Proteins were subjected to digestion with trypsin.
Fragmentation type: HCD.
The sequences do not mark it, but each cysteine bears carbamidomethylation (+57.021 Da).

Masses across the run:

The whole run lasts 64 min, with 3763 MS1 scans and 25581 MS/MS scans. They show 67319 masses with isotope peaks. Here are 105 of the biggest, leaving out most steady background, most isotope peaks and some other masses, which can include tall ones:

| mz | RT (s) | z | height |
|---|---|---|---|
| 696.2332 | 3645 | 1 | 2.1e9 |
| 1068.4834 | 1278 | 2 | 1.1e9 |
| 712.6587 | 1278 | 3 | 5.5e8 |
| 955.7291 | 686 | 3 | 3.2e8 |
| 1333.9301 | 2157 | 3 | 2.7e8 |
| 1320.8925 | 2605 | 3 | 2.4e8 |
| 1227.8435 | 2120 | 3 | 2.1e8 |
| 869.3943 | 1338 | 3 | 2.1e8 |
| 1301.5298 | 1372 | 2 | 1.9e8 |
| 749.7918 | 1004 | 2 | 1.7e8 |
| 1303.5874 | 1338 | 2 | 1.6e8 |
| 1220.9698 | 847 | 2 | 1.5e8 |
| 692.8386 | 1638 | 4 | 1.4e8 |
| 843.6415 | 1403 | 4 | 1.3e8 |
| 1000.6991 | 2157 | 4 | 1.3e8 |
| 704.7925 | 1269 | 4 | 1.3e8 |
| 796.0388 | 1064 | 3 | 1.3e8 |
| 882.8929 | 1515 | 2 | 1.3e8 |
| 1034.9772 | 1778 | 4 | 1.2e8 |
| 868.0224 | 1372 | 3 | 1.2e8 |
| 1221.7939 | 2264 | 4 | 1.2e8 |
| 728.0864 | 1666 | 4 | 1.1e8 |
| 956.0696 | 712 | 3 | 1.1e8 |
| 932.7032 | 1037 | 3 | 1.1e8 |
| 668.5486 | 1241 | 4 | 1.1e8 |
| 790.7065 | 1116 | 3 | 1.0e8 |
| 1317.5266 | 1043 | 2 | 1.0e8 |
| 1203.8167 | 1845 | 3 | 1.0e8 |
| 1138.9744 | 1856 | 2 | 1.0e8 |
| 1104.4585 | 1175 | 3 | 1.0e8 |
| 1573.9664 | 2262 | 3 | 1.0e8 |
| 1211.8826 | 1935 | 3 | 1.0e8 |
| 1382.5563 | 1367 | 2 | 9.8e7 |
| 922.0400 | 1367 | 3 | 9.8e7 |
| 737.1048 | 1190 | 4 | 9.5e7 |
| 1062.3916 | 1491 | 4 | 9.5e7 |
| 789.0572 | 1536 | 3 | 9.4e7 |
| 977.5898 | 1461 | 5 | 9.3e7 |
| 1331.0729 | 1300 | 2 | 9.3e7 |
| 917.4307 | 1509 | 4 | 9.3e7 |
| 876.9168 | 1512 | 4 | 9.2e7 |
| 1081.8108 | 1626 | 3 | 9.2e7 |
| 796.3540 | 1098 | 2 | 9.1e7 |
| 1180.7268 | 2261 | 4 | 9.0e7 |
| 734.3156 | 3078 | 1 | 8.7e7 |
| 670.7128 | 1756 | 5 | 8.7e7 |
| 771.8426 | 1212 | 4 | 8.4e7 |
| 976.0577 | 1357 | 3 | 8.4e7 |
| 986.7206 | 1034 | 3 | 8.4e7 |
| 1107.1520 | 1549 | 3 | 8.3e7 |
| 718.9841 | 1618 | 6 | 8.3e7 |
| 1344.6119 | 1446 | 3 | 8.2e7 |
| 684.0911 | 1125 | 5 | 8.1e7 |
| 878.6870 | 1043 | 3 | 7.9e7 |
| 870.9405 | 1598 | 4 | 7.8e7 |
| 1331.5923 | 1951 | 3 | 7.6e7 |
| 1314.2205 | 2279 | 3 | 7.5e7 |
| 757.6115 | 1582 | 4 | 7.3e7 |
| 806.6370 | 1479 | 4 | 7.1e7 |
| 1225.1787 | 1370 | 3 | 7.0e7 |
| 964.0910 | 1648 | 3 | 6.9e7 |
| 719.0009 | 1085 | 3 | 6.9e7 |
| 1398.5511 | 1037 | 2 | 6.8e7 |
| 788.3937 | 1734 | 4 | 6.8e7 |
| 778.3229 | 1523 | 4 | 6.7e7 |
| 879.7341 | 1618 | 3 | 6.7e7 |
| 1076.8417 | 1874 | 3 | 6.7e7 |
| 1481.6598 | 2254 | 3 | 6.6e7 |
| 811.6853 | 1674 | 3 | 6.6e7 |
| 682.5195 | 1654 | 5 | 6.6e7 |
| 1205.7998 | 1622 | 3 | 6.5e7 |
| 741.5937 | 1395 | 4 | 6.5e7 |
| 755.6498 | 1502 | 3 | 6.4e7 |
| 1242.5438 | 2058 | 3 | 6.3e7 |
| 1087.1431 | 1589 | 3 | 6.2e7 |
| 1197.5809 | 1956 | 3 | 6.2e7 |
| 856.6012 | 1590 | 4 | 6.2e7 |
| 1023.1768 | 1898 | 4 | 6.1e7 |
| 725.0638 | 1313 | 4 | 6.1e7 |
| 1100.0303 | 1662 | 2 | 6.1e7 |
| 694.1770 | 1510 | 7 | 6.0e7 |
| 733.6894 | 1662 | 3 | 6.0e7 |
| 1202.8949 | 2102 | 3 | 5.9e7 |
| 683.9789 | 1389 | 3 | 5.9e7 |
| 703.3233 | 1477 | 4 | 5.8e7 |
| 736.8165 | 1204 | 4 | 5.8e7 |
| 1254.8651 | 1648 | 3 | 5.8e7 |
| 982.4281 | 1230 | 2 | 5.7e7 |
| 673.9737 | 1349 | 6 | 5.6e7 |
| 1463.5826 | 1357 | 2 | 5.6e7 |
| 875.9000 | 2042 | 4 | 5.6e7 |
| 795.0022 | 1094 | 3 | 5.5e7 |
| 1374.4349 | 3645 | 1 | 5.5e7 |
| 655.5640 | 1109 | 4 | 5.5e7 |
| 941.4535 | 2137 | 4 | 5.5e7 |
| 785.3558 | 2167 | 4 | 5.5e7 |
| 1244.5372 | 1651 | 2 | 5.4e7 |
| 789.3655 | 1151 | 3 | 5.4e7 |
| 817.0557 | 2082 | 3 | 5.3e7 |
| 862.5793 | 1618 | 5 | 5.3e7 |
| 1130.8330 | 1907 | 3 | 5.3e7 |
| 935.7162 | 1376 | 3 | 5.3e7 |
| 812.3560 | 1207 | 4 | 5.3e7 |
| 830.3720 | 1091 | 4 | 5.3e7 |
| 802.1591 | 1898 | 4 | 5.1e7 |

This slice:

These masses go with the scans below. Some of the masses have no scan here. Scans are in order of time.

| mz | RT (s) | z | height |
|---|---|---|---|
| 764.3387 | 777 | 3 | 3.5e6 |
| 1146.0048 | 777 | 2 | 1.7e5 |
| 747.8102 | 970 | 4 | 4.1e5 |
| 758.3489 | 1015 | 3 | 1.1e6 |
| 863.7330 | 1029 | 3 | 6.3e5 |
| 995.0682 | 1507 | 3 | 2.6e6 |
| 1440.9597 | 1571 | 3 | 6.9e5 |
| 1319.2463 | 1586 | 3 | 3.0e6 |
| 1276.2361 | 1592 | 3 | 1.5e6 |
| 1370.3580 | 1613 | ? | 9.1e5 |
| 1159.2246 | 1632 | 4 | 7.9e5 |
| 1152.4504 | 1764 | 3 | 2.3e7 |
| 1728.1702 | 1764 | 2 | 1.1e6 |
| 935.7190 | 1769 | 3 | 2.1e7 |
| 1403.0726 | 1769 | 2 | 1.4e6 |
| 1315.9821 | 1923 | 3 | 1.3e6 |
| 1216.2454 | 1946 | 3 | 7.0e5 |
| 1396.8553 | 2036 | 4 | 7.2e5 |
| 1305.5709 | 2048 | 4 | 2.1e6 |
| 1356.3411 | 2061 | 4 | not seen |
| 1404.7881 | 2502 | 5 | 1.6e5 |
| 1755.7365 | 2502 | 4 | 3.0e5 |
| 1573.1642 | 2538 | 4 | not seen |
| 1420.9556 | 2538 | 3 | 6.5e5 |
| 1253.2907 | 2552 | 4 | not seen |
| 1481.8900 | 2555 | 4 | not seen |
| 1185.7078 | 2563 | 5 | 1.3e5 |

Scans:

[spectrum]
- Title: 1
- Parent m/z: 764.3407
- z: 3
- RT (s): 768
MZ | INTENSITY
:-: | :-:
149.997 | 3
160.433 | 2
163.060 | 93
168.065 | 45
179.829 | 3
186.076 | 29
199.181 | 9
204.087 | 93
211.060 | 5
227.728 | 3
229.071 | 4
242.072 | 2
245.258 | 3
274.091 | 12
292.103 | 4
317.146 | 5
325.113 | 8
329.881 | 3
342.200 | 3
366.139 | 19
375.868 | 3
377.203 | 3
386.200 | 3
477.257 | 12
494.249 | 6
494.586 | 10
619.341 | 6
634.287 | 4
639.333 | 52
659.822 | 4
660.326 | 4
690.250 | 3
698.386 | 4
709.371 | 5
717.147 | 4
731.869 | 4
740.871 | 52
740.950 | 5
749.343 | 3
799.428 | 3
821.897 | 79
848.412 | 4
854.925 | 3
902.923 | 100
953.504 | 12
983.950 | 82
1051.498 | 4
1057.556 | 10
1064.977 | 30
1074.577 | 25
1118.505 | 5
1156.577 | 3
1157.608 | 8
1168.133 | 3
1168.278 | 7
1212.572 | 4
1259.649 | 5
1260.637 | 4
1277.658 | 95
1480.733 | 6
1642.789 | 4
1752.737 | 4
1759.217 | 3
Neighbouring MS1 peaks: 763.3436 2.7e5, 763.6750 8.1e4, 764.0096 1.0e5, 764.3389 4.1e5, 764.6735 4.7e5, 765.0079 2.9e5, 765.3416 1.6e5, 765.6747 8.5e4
Peptide candidates:
#1 LIDNNKTEK carrying about 1216 Da of N-glycan of unsettled composition, probable, 90%
What each peak is: 168.065 is oxonium HexNAc-2H2O, 186.076 is oxonium HexNAc-H2O, 199.181 is a2, 204.087 is oxonium HexNAc, 342.200 is b3, 366.139 is oxonium HexHexNAc, 377.203 is y3, 494.249 is Y2+++, 494.586 is Y2+++ 13C, 619.341 is y5, 639.333 is Y1++, 698.386 is b6, 740.871 is Y2++, 799.428 is b7, 821.897 is Y3++, 848.412 is y7, 902.923 is Y4++, 983.950 is Y5++, 1074.577 is Y0, 1277.658 is Y1, 1480.733 is Y2, 1642.789 is Y3

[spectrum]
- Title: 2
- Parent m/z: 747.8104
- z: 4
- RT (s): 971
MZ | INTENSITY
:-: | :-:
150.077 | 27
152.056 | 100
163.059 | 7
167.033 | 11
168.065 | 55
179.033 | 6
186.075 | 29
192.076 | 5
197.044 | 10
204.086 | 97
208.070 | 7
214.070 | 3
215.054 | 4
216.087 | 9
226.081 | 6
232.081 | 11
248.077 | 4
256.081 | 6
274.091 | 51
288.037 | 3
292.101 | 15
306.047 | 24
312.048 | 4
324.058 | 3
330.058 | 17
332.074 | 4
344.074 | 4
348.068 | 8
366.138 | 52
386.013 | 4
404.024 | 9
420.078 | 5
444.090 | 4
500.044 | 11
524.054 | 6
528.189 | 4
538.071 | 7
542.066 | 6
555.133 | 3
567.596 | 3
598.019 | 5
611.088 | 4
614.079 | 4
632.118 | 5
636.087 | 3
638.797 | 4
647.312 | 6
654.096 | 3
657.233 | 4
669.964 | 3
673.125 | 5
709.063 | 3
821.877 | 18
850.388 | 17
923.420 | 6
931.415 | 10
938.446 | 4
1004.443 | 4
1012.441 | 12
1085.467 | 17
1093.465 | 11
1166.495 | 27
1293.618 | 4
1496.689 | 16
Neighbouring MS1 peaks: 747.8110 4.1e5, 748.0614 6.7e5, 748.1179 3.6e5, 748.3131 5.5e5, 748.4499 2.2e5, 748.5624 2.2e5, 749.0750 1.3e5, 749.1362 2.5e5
Peptide candidates: no confident match

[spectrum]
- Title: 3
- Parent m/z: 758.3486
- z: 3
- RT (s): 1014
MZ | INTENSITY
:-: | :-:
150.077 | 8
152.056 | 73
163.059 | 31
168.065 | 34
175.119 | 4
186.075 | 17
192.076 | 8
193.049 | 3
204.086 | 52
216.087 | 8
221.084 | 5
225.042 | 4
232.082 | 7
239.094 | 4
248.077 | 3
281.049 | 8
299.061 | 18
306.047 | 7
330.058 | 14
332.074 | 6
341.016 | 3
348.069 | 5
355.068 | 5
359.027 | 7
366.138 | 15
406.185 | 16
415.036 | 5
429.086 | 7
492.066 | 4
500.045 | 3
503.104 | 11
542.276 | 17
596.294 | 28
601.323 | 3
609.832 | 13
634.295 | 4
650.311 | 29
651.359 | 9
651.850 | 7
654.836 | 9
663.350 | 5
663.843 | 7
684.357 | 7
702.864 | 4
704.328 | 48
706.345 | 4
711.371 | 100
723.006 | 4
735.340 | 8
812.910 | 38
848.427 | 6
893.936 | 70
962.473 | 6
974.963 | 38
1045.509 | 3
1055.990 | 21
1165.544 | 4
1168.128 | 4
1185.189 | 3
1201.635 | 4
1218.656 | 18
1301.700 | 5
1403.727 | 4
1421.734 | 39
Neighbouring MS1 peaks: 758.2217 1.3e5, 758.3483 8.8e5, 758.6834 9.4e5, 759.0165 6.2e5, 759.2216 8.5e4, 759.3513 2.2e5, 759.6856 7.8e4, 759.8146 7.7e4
Peptide candidates:
#1 KKN[Glycan:HexNAc2Hex4]ITLDCAR, probable, 90%
What each peak is: 168.065 is oxonium HexNAc-2H2O, 175.119 is y1, 186.075 is oxonium HexNAc-H2O, 204.086 is oxonium HexNAc, 366.138 is oxonium HexHexNAc, 406.185 is y3, 542.276 is Y2+++, 596.294 is Y3+++, 609.832 is Y0++, 634.295 is y5, 650.311 is Y4+++, 704.328 is Y5+++, 711.371 is Y1++, 735.340 is y6, 812.910 is Y2++, 848.427 is y7, 893.936 is Y3++, 962.473 is y8, 974.963 is Y4++, 1055.990 is Y5++, 1218.656 is Y0, 1421.734 is Y1

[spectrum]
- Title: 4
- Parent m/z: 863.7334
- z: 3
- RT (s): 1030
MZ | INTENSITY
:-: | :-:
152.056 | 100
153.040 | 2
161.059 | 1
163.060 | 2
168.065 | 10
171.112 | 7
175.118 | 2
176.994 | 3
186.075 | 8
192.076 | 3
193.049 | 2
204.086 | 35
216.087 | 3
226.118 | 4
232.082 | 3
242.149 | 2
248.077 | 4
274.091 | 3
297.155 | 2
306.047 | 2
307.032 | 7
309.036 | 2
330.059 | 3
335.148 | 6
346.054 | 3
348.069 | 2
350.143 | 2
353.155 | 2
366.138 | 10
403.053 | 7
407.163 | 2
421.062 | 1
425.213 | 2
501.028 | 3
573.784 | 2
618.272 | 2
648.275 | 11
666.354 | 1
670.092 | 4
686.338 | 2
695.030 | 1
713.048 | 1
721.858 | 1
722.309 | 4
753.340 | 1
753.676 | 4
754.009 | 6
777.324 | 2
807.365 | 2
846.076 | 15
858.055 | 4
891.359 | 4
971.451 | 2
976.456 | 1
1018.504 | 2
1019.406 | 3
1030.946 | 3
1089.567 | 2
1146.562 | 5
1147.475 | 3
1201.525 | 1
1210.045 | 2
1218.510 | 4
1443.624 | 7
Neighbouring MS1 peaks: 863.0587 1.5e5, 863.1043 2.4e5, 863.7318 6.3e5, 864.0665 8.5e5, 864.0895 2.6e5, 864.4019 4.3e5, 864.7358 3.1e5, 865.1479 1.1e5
Peptide candidates:
#1 AVASTVHNTHQPQAQQNEPSECR, confident, 99%
What each peak is: 171.112 is b2, 175.118 is y1, 242.149 is b3, 297.155 is internal PQA, 335.148 is y2, 353.155 is internal HNT, 425.213 is internal STVH, 573.784 is b11++, 648.275 is y5, 666.354 is b7, 686.338 is b13++, 721.858 is b14++, 722.309 is y12++, 777.324 is y6, 858.055 is precursor-NH3+++, 891.359 is y7, 971.451 is b18++, 1018.504 is b10, 1030.946 is y17++, 1146.562 is b11, 1147.475 is y9, 1201.525 is y21-NH3++, 1210.045 is y21++, 1218.510 is y10, 1443.624 is y12

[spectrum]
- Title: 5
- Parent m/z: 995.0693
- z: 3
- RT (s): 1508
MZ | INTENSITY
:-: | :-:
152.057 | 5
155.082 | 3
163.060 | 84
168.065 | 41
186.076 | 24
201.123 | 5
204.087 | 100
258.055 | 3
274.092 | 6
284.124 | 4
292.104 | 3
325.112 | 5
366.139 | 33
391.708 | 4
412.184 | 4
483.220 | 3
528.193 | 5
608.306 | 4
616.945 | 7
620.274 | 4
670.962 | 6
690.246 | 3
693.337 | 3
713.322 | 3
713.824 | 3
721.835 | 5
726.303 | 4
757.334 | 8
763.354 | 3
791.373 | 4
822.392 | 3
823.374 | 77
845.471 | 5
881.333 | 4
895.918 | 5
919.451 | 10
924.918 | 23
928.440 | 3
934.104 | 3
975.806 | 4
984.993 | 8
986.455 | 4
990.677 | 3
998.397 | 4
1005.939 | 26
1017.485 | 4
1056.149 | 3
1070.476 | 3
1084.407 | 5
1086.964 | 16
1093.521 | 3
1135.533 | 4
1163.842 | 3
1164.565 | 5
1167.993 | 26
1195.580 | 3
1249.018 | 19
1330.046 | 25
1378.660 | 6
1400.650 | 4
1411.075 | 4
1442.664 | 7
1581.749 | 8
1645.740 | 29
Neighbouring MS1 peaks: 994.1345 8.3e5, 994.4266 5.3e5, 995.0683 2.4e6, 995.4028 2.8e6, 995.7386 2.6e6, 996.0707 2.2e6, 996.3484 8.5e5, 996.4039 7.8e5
Peptide candidates:
#1 DLNETIHYM[Oxidation]YK carrying about 1541 Da of N-glycan of unsettled composition, probable, 90%
What each peak is: 168.065 is oxonium HexNAc-2H2O, 186.076 is oxonium HexNAc-H2O, 201.123 is a2, 204.087 is oxonium HexNAc, 366.139 is oxonium HexHexNAc, 528.193 is oxonium Hex2HexNAc, 616.945 is Y2+++, 620.274 is y4, 670.962 is Y3+++, 693.337 is y5-CH4SO, 721.835 is Y0++, 757.334 is y5, 823.374 is Y1++, 924.918 is Y2++, 986.455 is b8, 1005.939 is Y3++, 1086.964 is Y4++, 1167.993 is Y5++, 1442.664 is Y0, 1645.740 is Y1

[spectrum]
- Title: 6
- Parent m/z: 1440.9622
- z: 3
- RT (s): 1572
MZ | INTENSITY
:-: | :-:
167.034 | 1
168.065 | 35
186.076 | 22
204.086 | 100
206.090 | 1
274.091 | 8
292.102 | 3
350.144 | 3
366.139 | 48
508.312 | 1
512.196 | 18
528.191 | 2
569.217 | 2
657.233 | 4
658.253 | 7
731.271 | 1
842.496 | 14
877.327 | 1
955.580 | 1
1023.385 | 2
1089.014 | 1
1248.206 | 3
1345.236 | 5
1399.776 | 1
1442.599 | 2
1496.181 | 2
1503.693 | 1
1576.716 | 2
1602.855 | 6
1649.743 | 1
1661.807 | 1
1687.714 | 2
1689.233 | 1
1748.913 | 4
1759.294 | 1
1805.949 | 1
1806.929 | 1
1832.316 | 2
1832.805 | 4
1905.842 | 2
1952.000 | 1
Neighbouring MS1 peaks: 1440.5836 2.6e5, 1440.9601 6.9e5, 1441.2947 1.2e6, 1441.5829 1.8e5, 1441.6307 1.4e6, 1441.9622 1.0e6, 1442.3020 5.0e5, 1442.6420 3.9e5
Peptide candidates: no peptide assigned

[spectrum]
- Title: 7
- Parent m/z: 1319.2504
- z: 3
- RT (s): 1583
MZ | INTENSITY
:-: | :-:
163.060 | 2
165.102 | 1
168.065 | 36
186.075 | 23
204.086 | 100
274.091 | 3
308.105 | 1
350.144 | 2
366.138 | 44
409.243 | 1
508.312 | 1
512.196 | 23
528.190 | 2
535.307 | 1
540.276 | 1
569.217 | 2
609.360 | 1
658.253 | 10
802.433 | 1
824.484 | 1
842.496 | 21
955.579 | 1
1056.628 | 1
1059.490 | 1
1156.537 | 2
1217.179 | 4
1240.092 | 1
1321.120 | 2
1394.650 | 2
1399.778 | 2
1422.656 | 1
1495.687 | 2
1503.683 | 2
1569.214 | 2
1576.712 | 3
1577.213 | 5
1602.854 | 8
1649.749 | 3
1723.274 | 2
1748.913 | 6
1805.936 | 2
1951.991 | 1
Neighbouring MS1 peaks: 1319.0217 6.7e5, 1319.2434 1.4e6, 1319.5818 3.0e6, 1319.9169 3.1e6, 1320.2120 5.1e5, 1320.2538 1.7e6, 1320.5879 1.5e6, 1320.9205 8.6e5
Peptide candidates:
#1 ASNATLPPITVTSK plus an N-glycan near 2556 Da; its composition is open, probable, 90%
What each peak is: 168.065 is oxonium HexNAc-2H2O, 186.075 is oxonium HexNAc-H2O, 204.086 is oxonium HexNAc, 366.138 is oxonium HexHexNAc, 409.243 is internal TLPP, 508.312 is internal PPITV, 528.190 is oxonium Hex2HexNAc, 535.307 is y5, 540.276 is b6-H2O, 609.360 is internal PPITVT, 824.484 is y8-H2O, 842.496 is y8, 955.579 is y9, 1056.628 is y10, 1399.778 is Y0, 1602.854 is Y1, 1805.936 is Y2

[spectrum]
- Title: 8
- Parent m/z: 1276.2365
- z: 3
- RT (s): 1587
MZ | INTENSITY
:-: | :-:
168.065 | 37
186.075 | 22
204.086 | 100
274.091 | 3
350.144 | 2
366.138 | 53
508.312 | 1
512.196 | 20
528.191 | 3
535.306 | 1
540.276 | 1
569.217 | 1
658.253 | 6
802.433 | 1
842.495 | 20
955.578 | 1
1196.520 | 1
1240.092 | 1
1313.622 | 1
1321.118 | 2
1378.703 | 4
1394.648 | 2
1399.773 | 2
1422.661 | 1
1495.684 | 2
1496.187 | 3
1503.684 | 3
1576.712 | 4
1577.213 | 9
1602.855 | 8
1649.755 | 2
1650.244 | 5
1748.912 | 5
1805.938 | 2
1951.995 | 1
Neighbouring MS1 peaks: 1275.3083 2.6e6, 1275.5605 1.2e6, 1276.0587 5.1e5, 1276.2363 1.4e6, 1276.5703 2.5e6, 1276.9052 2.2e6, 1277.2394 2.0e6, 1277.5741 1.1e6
Peptide candidates:
#1 ASNATLPPITVTSK carrying about 2426 Da of N-glycan of unsettled composition, taking the precursor as the M+1 isotope peak, probable, 90%
What each peak is: 168.065 is oxonium HexNAc-2H2O, 186.075 is oxonium HexNAc-H2O, 204.086 is oxonium HexNAc, 366.138 is oxonium HexHexNAc, 508.312 is internal PPITV, 512.196 is oxonium HexHexNAcFuc, 528.191 is oxonium Hex2HexNAc, 535.306 is y5, 540.276 is b6-H2O, 842.495 is y8, 955.578 is y9, 1399.773 is Y0, 1602.855 is Y1, 1748.912 is Y1+Fuc, 1805.938 is Y2, 1951.995 is Y2+Fuc

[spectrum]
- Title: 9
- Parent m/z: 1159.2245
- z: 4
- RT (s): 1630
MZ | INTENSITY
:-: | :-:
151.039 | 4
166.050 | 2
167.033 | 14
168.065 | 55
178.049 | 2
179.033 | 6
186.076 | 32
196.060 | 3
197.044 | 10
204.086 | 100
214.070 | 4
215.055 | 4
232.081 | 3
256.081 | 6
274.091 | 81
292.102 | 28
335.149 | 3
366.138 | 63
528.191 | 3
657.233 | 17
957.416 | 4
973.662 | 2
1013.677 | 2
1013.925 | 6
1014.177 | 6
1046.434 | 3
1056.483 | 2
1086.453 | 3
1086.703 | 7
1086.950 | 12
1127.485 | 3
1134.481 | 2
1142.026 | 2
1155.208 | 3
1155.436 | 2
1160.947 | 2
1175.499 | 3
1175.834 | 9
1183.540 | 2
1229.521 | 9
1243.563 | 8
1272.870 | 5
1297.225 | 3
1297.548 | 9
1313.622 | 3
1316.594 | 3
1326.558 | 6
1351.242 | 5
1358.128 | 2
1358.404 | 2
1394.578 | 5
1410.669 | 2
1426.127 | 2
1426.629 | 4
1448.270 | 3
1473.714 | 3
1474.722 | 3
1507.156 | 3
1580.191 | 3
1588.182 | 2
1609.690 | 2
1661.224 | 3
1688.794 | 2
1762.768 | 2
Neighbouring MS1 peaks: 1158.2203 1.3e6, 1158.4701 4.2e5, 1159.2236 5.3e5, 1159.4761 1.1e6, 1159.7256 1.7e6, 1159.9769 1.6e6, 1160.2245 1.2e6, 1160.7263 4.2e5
Peptide candidates:
#1 WPAEKEN[Glycan:HexNAc4Hex5Fuc1NeuAc2]DTGVVHQVEECR, probable, 90%
What each peak is: 168.065 is oxonium HexNAc-2H2O, 186.076 is oxonium HexNAc-H2O, 204.086 is oxonium HexNAc, 274.091 is oxonium NeuAc-H2O, 292.102 is oxonium NeuAc, 335.149 is y2, 366.138 is oxonium HexHexNAc, 528.191 is oxonium Hex2HexNAc, 657.233 is oxonium HexHexNAcNeuAc, 957.416 is y7, 1056.483 is y8, 1142.026 is Y0++, 1243.563 is Y1++, 1313.622 is y11, 1316.594 is Y1+Fuc++, 1410.669 is y12-H2O, 1426.127 is Y3++, 1426.629 is Y3++ 13C, 1507.156 is Y4++, 1588.182 is Y5++

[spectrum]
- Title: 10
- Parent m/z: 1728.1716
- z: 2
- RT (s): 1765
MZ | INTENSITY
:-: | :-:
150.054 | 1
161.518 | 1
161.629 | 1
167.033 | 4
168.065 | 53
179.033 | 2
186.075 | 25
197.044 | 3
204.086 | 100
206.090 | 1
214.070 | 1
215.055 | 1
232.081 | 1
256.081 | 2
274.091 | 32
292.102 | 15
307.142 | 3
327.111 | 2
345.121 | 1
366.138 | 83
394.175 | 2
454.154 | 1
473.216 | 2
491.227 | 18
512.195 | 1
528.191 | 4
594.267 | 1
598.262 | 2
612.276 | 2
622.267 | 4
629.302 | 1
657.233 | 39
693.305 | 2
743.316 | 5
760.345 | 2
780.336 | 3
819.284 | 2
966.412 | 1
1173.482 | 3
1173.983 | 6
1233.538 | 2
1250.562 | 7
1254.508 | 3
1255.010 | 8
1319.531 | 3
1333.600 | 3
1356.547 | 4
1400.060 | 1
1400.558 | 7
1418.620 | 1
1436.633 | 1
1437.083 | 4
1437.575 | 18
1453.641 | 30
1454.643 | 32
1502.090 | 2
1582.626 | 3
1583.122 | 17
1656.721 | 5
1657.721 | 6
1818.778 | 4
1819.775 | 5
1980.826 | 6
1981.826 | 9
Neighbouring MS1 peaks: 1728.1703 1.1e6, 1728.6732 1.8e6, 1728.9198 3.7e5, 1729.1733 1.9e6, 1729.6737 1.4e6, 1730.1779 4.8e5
Peptide candidates:
#1 LGNWSAMPSCK with an N-glycan of about 2205 Da, composition not settled, probable, 90%
What each peak is: 168.065 is oxonium HexNAc-2H2O, 186.075 is oxonium HexNAc-H2O, 204.086 is oxonium HexNAc, 274.091 is oxonium NeuAc-H2O, 292.102 is oxonium NeuAc, 307.142 is y2, 327.111 is internal PSC-H2O, 345.121 is internal PSC, 366.138 is oxonium HexHexNAc, 394.175 is y3, 473.216 is y4-H2O, 491.227 is y4, 528.191 is oxonium Hex2HexNAc, 612.276 is b6-NH3, 622.267 is y5, 629.302 is b6, 657.233 is oxonium HexHexNAcNeuAc, 693.305 is y6, 743.316 is b7-NH3, 760.345 is b7, 780.336 is y7, 966.412 is y8, 1250.562 is Y0, 1453.641 is Y1, 1454.643 is Y1 13C, 1656.721 is Y2, 1657.721 is Y2 13C, 1818.778 is Y3, 1819.775 is Y3 13C, 1980.826 is Y4, 1981.826 is Y4 13C

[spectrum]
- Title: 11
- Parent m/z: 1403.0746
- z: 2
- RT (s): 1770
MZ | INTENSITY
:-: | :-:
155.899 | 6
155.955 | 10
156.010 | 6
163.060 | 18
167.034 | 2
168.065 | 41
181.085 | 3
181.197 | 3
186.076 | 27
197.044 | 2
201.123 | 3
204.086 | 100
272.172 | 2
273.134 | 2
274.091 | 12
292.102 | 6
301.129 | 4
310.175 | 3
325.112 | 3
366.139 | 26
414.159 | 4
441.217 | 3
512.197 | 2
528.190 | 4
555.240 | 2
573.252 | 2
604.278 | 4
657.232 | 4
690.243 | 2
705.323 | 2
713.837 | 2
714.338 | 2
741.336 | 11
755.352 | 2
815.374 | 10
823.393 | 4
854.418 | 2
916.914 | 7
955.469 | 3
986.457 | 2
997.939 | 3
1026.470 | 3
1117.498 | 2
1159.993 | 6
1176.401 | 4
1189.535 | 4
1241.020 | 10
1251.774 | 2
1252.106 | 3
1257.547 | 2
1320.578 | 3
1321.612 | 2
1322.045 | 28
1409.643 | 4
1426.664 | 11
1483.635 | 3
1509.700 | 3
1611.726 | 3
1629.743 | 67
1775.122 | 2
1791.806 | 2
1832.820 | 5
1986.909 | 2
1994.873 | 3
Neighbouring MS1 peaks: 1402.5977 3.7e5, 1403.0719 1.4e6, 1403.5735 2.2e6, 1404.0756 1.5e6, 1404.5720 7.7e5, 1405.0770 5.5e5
Peptide candidates:
#1 DLNETIHYMYK plus an N-glycan near 1378 Da; its composition is open, probable, 90%
What each peak is: 168.065 is oxonium HexNAc-2H2O, 186.076 is oxonium HexNAc-H2O, 201.123 is a2, 204.086 is oxonium HexNAc, 273.134 is internal HY-CO, 301.129 is internal HY, 310.175 is y2, 366.139 is oxonium HexHexNAc, 441.217 is y3, 528.190 is oxonium Hex2HexNAc, 555.240 is b5-H2O, 573.252 is b5, 604.278 is y4, 713.837 is Y0++, 714.338 is Y0++ 13C, 741.336 is y5, 815.374 is Y1++, 823.393 is b7, 854.418 is y6, 916.914 is Y2++, 955.469 is y7, 986.457 is b8, 997.939 is Y3++, 1117.498 is b9, 1159.993 is Y5++, 1426.664 is Y0, 1629.743 is Y1, 1832.820 is Y2, 1994.873 is Y3

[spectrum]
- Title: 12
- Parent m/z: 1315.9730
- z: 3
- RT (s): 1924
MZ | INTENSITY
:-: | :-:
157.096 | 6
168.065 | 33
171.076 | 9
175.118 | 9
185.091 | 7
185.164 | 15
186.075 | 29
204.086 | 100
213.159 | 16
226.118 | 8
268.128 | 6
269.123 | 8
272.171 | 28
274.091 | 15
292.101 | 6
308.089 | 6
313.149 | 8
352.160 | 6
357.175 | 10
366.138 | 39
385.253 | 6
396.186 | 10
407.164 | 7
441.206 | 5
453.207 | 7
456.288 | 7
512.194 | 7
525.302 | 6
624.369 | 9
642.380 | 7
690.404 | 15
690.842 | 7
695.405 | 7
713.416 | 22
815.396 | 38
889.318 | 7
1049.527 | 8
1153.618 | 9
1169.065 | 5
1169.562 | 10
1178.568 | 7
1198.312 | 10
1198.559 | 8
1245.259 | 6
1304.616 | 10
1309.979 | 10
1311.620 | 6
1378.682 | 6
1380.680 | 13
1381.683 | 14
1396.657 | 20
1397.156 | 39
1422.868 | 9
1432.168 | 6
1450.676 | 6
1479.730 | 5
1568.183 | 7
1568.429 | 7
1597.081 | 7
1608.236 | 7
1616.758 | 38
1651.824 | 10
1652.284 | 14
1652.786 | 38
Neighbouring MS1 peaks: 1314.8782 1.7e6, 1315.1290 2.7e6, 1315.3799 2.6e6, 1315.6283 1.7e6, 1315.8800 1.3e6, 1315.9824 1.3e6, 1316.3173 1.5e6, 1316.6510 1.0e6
Peptide candidates:
#1 IVVGSSVAPGNTAPSPSSPTSPTSDATTSLEMNNPHAIPR picked at isotope +1, probable, 90%
What each peak is: 175.118 is y1, 185.164 is a2, 213.159 is b2, 226.118 is internal APG, 269.123 is internal PGN, 272.171 is y2, 357.175 is internal TAPS, 385.253 is y3, 441.206 is internal PGNTA, 525.302 is b6-H2O, 624.369 is b7-H2O, 642.380 is b7, 690.404 is y6, 695.405 is b8-H2O, 713.416 is b8, 1049.527 is y9, 1153.618 is b13, 1169.065 is y22++, 1169.562 is y22++ 13C, 1178.568 is y10, 1304.616 is y25++, 1378.682 is y12, 1396.657 is y27++, 1397.156 is y27++ 13C, 1432.168 is y28++, 1479.730 is y13, 1608.236 is y32-NH3++, 1616.758 is y32++, 1651.824 is y15, 1652.284 is y33++, 1652.786 is y33++ 13C

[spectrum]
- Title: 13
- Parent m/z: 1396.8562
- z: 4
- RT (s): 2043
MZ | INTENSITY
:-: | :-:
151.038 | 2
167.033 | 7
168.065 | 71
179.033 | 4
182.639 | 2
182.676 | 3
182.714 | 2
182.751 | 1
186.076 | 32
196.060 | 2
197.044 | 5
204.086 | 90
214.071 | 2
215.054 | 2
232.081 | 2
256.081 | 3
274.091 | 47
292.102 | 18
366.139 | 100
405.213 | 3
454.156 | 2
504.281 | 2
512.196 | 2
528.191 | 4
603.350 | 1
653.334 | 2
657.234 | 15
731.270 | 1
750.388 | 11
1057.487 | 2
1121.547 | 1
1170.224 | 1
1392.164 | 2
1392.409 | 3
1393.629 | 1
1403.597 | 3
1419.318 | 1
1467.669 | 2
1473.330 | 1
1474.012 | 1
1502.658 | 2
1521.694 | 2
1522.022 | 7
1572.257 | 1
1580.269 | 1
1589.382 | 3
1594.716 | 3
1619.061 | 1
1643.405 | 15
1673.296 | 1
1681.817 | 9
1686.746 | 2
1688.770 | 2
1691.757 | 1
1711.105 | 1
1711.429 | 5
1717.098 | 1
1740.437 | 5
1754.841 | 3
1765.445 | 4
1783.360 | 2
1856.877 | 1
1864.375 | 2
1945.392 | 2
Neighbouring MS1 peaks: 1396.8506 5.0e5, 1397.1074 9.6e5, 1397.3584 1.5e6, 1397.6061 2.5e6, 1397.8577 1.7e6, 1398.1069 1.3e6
Peptide candidates:
#1 YIQVVYLHNNN[Glycan:HexNAc5Hex6Fuc1NeuAc1]ISVVGSSDFCPPGHNTK, probable, 90%
What each peak is: 168.065 is oxonium HexNAc-2H2O, 186.076 is oxonium HexNAc-H2O, 204.086 is oxonium HexNAc, 274.091 is oxonium NeuAc-H2O, 292.102 is oxonium NeuAc, 366.139 is oxonium HexHexNAc, 405.213 is b3, 504.281 is b4, 512.196 is oxonium HexHexNAcFuc, 528.191 is oxonium Hex2HexNAc, 603.350 is b5, 653.334 is y6, 657.234 is oxonium HexHexNAcNeuAc, 750.388 is y7, 1057.487 is y9, 1121.547 is Y1+++, 1170.224 is Y1+Fuc+++, 1403.597 is y13, 1502.658 is y14, 1580.269 is Y0++, 1681.817 is Y1++, 1688.770 is y16, 1754.841 is Y1+Fuc++, 1783.360 is Y2++, 1864.375 is Y3++, 1945.392 is Y4++

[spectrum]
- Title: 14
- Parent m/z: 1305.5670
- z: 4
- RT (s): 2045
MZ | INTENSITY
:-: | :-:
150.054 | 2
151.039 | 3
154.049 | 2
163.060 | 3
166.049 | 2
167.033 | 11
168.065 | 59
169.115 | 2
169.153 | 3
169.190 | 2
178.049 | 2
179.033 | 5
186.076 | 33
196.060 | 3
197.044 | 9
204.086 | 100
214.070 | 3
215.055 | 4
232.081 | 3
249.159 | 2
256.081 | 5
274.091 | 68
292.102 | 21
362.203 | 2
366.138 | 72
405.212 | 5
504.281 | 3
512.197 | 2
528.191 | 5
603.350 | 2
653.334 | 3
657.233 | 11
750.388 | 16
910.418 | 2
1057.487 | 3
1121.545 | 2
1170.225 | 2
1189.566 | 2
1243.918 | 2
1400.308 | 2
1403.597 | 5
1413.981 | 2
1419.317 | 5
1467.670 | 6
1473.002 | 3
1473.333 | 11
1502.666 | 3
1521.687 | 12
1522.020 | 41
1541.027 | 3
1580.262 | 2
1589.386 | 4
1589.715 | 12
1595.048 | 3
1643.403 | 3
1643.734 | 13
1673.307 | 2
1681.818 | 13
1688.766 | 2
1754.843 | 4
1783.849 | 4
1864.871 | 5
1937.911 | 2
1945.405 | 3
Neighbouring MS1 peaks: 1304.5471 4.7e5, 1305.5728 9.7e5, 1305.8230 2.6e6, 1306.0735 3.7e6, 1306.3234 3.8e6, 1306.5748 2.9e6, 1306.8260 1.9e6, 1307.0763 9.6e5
Peptide candidates:
#1 YIQVVYLHNNN[Glycan:HexNAc4Hex5Fuc1NeuAc1]ISVVGSSDFCPPGHNTK, probable, 90%
What each peak is: 168.065 is oxonium HexNAc-2H2O, 186.076 is oxonium HexNAc-H2O, 204.086 is oxonium HexNAc, 249.159 is a2, 274.091 is oxonium NeuAc-H2O, 292.102 is oxonium NeuAc, 362.203 is y3, 366.138 is oxonium HexHexNAc, 405.212 is b3, 504.281 is b4, 512.197 is oxonium HexHexNAcFuc, 528.191 is oxonium Hex2HexNAc, 603.350 is b5, 653.334 is y6, 657.233 is oxonium HexHexNAcNeuAc, 750.388 is y7, 910.418 is y8, 1057.487 is y9, 1121.545 is Y1+++, 1170.225 is Y1+Fuc+++, 1403.597 is y13, 1502.666 is y14, 1580.262 is Y0++, 1681.818 is Y1++, 1688.766 is y16, 1754.843 is Y1+Fuc++, 1783.849 is y17-H2O, 1945.405 is Y4++

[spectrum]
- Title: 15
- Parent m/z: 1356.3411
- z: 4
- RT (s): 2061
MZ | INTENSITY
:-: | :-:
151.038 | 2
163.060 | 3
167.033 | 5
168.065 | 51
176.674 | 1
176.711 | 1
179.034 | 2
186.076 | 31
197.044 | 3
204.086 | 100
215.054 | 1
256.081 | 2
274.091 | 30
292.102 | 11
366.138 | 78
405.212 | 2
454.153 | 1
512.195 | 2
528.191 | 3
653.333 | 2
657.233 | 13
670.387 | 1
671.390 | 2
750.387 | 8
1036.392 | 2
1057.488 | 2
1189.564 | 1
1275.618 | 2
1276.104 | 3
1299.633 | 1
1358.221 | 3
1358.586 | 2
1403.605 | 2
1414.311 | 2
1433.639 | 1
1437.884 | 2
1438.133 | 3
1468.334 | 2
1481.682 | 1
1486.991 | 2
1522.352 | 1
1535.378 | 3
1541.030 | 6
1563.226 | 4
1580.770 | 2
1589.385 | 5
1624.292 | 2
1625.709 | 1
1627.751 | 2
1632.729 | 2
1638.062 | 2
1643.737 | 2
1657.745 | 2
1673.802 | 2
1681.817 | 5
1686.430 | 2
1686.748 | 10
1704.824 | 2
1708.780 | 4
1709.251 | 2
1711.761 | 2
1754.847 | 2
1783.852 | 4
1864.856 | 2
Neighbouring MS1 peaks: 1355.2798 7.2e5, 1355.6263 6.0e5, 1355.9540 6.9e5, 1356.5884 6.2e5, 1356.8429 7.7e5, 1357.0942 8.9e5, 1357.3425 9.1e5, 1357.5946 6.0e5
Peptide candidates: no peptide assigned

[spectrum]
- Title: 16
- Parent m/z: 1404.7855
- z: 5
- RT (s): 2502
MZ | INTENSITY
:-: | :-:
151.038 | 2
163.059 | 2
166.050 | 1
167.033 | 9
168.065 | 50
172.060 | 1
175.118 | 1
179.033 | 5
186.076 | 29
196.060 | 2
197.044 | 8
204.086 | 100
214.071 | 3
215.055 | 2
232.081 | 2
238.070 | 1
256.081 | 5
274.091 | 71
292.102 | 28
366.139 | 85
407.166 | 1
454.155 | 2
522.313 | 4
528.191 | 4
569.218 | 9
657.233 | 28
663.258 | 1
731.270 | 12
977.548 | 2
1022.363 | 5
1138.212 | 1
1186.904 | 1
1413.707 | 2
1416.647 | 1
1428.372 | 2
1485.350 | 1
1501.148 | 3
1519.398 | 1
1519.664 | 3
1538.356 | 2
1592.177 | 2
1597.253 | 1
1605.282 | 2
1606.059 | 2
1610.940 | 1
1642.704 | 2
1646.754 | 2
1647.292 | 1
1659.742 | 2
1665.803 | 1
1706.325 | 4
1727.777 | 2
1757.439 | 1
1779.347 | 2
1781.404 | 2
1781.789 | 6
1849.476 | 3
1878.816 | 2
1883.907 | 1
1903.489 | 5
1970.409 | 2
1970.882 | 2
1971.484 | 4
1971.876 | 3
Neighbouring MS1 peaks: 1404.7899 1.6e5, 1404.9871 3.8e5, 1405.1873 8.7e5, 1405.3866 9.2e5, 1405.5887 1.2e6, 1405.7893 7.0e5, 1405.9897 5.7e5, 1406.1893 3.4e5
Peptide candidates:
#1 INGTQICPNDLVAFHDFSSDLENVPHLR carrying about 3809 Da of N-glycan of unsettled composition, taking the precursor as the M+2 isotope peak, probable, 90%
What each peak is: 168.065 is oxonium HexNAc-2H2O, 175.118 is y1, 186.076 is oxonium HexNAc-H2O, 204.086 is oxonium HexNAc, 274.091 is oxonium NeuAc-H2O, 292.102 is oxonium NeuAc, 366.139 is oxonium HexHexNAc, 522.313 is y4, 528.191 is oxonium Hex2HexNAc, 657.233 is oxonium HexHexNAcNeuAc, 977.548 is y8, 1413.707 is y12, 1665.803 is y14, 1706.325 is Y1++, 1779.347 is Y1+Fuc++, 1883.907 is y16

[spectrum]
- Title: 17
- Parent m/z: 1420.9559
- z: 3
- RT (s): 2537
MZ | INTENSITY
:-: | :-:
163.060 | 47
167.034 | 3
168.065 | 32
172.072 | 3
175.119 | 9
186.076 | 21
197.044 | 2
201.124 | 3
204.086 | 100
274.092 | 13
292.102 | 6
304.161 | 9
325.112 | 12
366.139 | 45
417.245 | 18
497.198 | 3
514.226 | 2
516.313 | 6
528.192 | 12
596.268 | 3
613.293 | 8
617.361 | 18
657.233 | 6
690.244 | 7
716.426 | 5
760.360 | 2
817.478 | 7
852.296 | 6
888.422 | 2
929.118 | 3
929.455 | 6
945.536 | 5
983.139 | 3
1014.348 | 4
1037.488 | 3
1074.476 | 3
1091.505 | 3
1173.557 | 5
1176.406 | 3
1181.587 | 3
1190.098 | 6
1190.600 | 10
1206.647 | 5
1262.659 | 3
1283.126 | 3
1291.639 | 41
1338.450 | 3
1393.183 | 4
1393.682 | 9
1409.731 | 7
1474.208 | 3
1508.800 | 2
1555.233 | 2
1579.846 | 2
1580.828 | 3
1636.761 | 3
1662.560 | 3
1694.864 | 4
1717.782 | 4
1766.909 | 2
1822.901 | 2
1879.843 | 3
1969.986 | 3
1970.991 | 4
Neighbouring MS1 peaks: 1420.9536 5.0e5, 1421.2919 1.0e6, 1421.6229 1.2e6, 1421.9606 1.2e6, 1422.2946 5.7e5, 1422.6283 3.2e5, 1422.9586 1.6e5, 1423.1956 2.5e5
Peptide candidates:
#1 DLNGNVFQDAVFNQTVTVIER plus an N-glycan near 1882 Da; its composition is open, probable, 90%
What each peak is: 168.065 is oxonium HexNAc-2H2O, 172.072 is internal NG, 175.119 is y1, 186.076 is oxonium HexNAc-H2O, 201.124 is a2, 204.086 is oxonium HexNAc, 274.092 is oxonium NeuAc-H2O, 292.102 is oxonium NeuAc, 304.161 is y2, 366.139 is oxonium HexHexNAc, 417.245 is y3, 497.198 is b5-NH3, 514.226 is b5, 516.313 is y4, 528.192 is oxonium Hex2HexNAc, 596.268 is b6-NH3, 613.293 is b6, 617.361 is y5, 657.233 is oxonium HexHexNAcNeuAc, 716.426 is y6, 760.360 is b7, 817.478 is y7, 888.422 is b8, 929.118 is Y2+++, 929.455 is Y2+++ 13C, 945.536 is y8, 983.139 is Y3+++, 1074.476 is b10, 1173.557 is b11, 1190.098 is Y0++, 1190.600 is Y0++ 13C, 1206.647 is y10, 1291.639 is Y1++, 1393.183 is Y2++, 1393.682 is Y2++ 13C, 1474.208 is Y3++, 1555.233 is Y4++, 1766.909 is y15

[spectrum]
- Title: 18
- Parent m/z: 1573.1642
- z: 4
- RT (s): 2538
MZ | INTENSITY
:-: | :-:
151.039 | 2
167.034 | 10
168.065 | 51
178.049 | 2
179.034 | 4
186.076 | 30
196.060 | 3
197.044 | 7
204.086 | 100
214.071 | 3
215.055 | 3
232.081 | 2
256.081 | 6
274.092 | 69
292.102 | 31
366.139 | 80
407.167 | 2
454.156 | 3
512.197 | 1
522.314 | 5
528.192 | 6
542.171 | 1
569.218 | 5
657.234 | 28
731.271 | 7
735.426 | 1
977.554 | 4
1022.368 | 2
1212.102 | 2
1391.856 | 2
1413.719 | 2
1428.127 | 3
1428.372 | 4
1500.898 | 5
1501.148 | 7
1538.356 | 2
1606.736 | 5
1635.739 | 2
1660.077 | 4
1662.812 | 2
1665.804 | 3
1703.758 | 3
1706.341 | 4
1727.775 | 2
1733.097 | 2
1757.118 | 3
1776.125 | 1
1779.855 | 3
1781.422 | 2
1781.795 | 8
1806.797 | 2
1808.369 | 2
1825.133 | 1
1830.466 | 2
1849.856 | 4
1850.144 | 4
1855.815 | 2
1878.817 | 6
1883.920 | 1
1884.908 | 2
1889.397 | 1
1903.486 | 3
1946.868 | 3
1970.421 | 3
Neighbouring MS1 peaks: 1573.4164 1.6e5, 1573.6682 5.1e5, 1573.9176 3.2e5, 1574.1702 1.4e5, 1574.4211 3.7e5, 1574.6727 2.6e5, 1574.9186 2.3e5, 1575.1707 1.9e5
Peptide candidates: no confident match

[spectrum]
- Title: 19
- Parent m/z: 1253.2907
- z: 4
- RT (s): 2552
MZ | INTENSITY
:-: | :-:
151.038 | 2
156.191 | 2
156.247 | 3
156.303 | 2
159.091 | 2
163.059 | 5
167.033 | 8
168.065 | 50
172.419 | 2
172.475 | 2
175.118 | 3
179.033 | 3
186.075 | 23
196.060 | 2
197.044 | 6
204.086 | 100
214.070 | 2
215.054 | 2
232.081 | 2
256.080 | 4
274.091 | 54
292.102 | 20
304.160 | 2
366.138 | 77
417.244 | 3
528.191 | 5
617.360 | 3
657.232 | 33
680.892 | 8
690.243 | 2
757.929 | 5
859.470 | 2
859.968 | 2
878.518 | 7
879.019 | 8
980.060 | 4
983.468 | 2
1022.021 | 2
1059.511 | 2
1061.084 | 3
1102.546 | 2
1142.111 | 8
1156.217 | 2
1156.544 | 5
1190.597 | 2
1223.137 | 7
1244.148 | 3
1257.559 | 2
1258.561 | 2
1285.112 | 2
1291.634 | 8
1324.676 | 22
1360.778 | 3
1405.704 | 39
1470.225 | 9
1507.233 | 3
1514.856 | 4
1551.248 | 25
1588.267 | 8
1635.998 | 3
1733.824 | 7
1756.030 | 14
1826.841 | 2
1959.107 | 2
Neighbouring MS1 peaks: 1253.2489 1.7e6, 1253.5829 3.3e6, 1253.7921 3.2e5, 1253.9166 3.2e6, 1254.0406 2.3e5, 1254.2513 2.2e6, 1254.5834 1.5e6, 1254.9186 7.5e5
Peptide candidates: unknown

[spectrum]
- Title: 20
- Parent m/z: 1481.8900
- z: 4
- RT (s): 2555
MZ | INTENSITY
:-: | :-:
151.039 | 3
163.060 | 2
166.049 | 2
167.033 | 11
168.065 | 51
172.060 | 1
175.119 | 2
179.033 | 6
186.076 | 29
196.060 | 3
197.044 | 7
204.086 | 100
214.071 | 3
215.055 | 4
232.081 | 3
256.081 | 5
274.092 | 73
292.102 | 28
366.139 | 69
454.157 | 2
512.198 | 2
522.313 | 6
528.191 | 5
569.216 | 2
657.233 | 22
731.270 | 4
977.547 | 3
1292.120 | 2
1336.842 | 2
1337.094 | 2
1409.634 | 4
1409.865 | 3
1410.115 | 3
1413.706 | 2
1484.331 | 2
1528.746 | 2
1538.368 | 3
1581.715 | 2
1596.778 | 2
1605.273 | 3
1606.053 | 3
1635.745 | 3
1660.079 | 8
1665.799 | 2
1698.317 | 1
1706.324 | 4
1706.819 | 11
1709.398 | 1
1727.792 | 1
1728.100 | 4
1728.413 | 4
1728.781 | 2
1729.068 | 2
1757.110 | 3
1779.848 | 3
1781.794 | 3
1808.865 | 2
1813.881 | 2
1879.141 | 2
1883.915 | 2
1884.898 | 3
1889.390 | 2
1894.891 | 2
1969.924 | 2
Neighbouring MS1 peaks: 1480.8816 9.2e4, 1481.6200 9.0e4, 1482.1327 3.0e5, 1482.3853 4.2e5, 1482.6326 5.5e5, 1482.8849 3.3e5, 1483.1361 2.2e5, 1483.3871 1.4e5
Peptide candidates:
#1 IN[Glycan:HexNAc5Hex6Fuc1NeuAc2]GTQICPNDLVAFHDFSSDLENVPHLR, probable, 90%
What each peak is: 168.065 is oxonium HexNAc-2H2O, 175.119 is y1, 186.076 is oxonium HexNAc-H2O, 204.086 is oxonium HexNAc, 274.092 is oxonium NeuAc-H2O, 292.102 is oxonium NeuAc, 366.139 is oxonium HexHexNAc, 512.198 is oxonium HexHexNAcFuc, 522.313 is y4, 528.191 is oxonium Hex2HexNAc, 657.233 is oxonium HexHexNAcNeuAc, 977.547 is y8, 1413.706 is y12, 1528.746 is y13, 1665.799 is y14, 1706.324 is Y1++, 1706.819 is Y1++ 13C, 1883.915 is y16, 1969.924 is Y4++

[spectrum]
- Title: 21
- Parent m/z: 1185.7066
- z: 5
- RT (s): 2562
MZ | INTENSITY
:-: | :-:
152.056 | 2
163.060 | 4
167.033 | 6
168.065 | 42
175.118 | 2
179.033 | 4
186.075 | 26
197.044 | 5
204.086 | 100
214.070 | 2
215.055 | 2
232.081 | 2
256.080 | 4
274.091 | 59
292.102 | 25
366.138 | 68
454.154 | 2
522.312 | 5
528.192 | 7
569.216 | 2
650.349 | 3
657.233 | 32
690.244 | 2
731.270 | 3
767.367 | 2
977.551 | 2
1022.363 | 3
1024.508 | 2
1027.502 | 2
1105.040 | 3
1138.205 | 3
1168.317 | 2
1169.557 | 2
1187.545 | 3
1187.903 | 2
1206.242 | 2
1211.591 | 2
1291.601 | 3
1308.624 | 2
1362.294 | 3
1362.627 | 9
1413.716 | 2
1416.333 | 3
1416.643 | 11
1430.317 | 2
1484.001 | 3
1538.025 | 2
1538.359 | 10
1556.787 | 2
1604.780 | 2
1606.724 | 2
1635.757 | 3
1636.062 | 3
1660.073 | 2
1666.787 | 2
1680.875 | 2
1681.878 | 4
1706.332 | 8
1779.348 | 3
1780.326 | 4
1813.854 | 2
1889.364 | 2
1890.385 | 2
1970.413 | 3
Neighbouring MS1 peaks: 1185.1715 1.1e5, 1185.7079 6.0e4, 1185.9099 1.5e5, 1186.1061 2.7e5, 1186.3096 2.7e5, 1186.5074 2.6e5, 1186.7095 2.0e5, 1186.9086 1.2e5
Peptide candidates:
#1 IN[Glycan:HexNAc5Hex6Fuc1NeuAc2]GTQICPNDLVAFHDFSSDLENVPHLR, probable, 90%
What each peak is: 168.065 is oxonium HexNAc-2H2O, 175.118 is y1, 186.075 is oxonium HexNAc-H2O, 204.086 is oxonium HexNAc, 274.091 is oxonium NeuAc-H2O, 292.102 is oxonium NeuAc, 366.138 is oxonium HexHexNAc, 522.312 is y4, 528.192 is oxonium Hex2HexNAc, 657.233 is oxonium HexHexNAcNeuAc, 977.551 is y8, 1211.591 is y21++, 1291.601 is y22++, 1308.624 is b12-NH3, 1413.716 is y12, 1604.780 is Y0++, 1706.332 is Y1++, 1779.348 is Y1+Fuc++

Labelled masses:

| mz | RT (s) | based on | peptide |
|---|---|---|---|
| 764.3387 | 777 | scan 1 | LIDNNKTEK, glycosylated (about 1216 Da of glycan, composition uncertain) |
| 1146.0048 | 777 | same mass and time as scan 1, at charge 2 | LIDNNKTEK plus an N-glycan near 1216 Da; its composition is open |
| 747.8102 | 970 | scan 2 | unknown |
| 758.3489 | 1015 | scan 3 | KKN[Glycan:HexNAc2Hex4]ITLDCAR |
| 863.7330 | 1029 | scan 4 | AVASTVHNTHQPQAQQNEPSECR |
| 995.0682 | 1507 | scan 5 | DLNETIHYM[Oxidation]YK plus an N-glycan near 1541 Da; its composition is open |
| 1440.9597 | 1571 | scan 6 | unknown |
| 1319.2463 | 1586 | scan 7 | ASNATLPPITVTSK carrying about 2556 Da of N-glycan of unsettled composition |
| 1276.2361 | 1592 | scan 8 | ASNATLPPITVTSK plus an N-glycan near 2426 Da; its composition is open, taking the precursor as the M+1 isotope peak |
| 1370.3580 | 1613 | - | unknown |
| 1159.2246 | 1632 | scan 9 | WPAEKEN[Glycan:HexNAc4Hex5Fuc1NeuAc2]DTGVVHQVEECR |
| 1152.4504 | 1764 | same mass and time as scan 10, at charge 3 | LGNWSAMPSCK, glycosylated (about 2205 Da of glycan, composition uncertain) |
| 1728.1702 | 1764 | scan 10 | LGNWSAMPSCK plus an N-glycan near 2205 Da; its composition is open |
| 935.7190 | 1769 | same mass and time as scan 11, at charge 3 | DLNETIHYMYK, glycosylated (about 1378 Da of glycan, composition uncertain) |
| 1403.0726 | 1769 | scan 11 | DLNETIHYMYK, glycosylated (about 1378 Da of glycan, composition uncertain) |
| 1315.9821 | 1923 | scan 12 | IVVGSSVAPGNTAPSPSSPTSPTSDATTSLEMNNPHAIPR picked at isotope +1 |
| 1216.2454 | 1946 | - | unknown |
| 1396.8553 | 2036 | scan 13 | YIQVVYLHNNN[Glycan:HexNAc5Hex6Fuc1NeuAc1]ISVVGSSDFCPPGHNTK |
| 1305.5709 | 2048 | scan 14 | YIQVVYLHNNN[Glycan:HexNAc4Hex5Fuc1NeuAc1]ISVVGSSDFCPPGHNTK |
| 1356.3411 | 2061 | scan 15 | unknown |
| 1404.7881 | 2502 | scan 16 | INGTQICPNDLVAFHDFSSDLENVPHLR plus an N-glycan near 3809 Da; its composition is open, taking the precursor as the M+2 isotope peak |
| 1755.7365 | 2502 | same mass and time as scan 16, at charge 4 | INGTQICPNDLVAFHDFSSDLENVPHLR carrying about 3809 Da of N-glycan of unsettled composition, taking the precursor as the M+2 isotope peak |
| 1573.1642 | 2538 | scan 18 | unknown |
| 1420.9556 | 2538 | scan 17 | DLNGNVFQDAVFNQTVTVIER carrying about 1882 Da of N-glycan of unsettled composition |
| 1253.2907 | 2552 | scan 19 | unknown |
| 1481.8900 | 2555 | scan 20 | IN[Glycan:HexNAc5Hex6Fuc1NeuAc2]GTQICPNDLVAFHDFSSDLENVPHLR |
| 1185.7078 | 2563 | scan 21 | IN[Glycan:HexNAc5Hex6Fuc1NeuAc2]GTQICPNDLVAFHDFSSDLENVPHLR |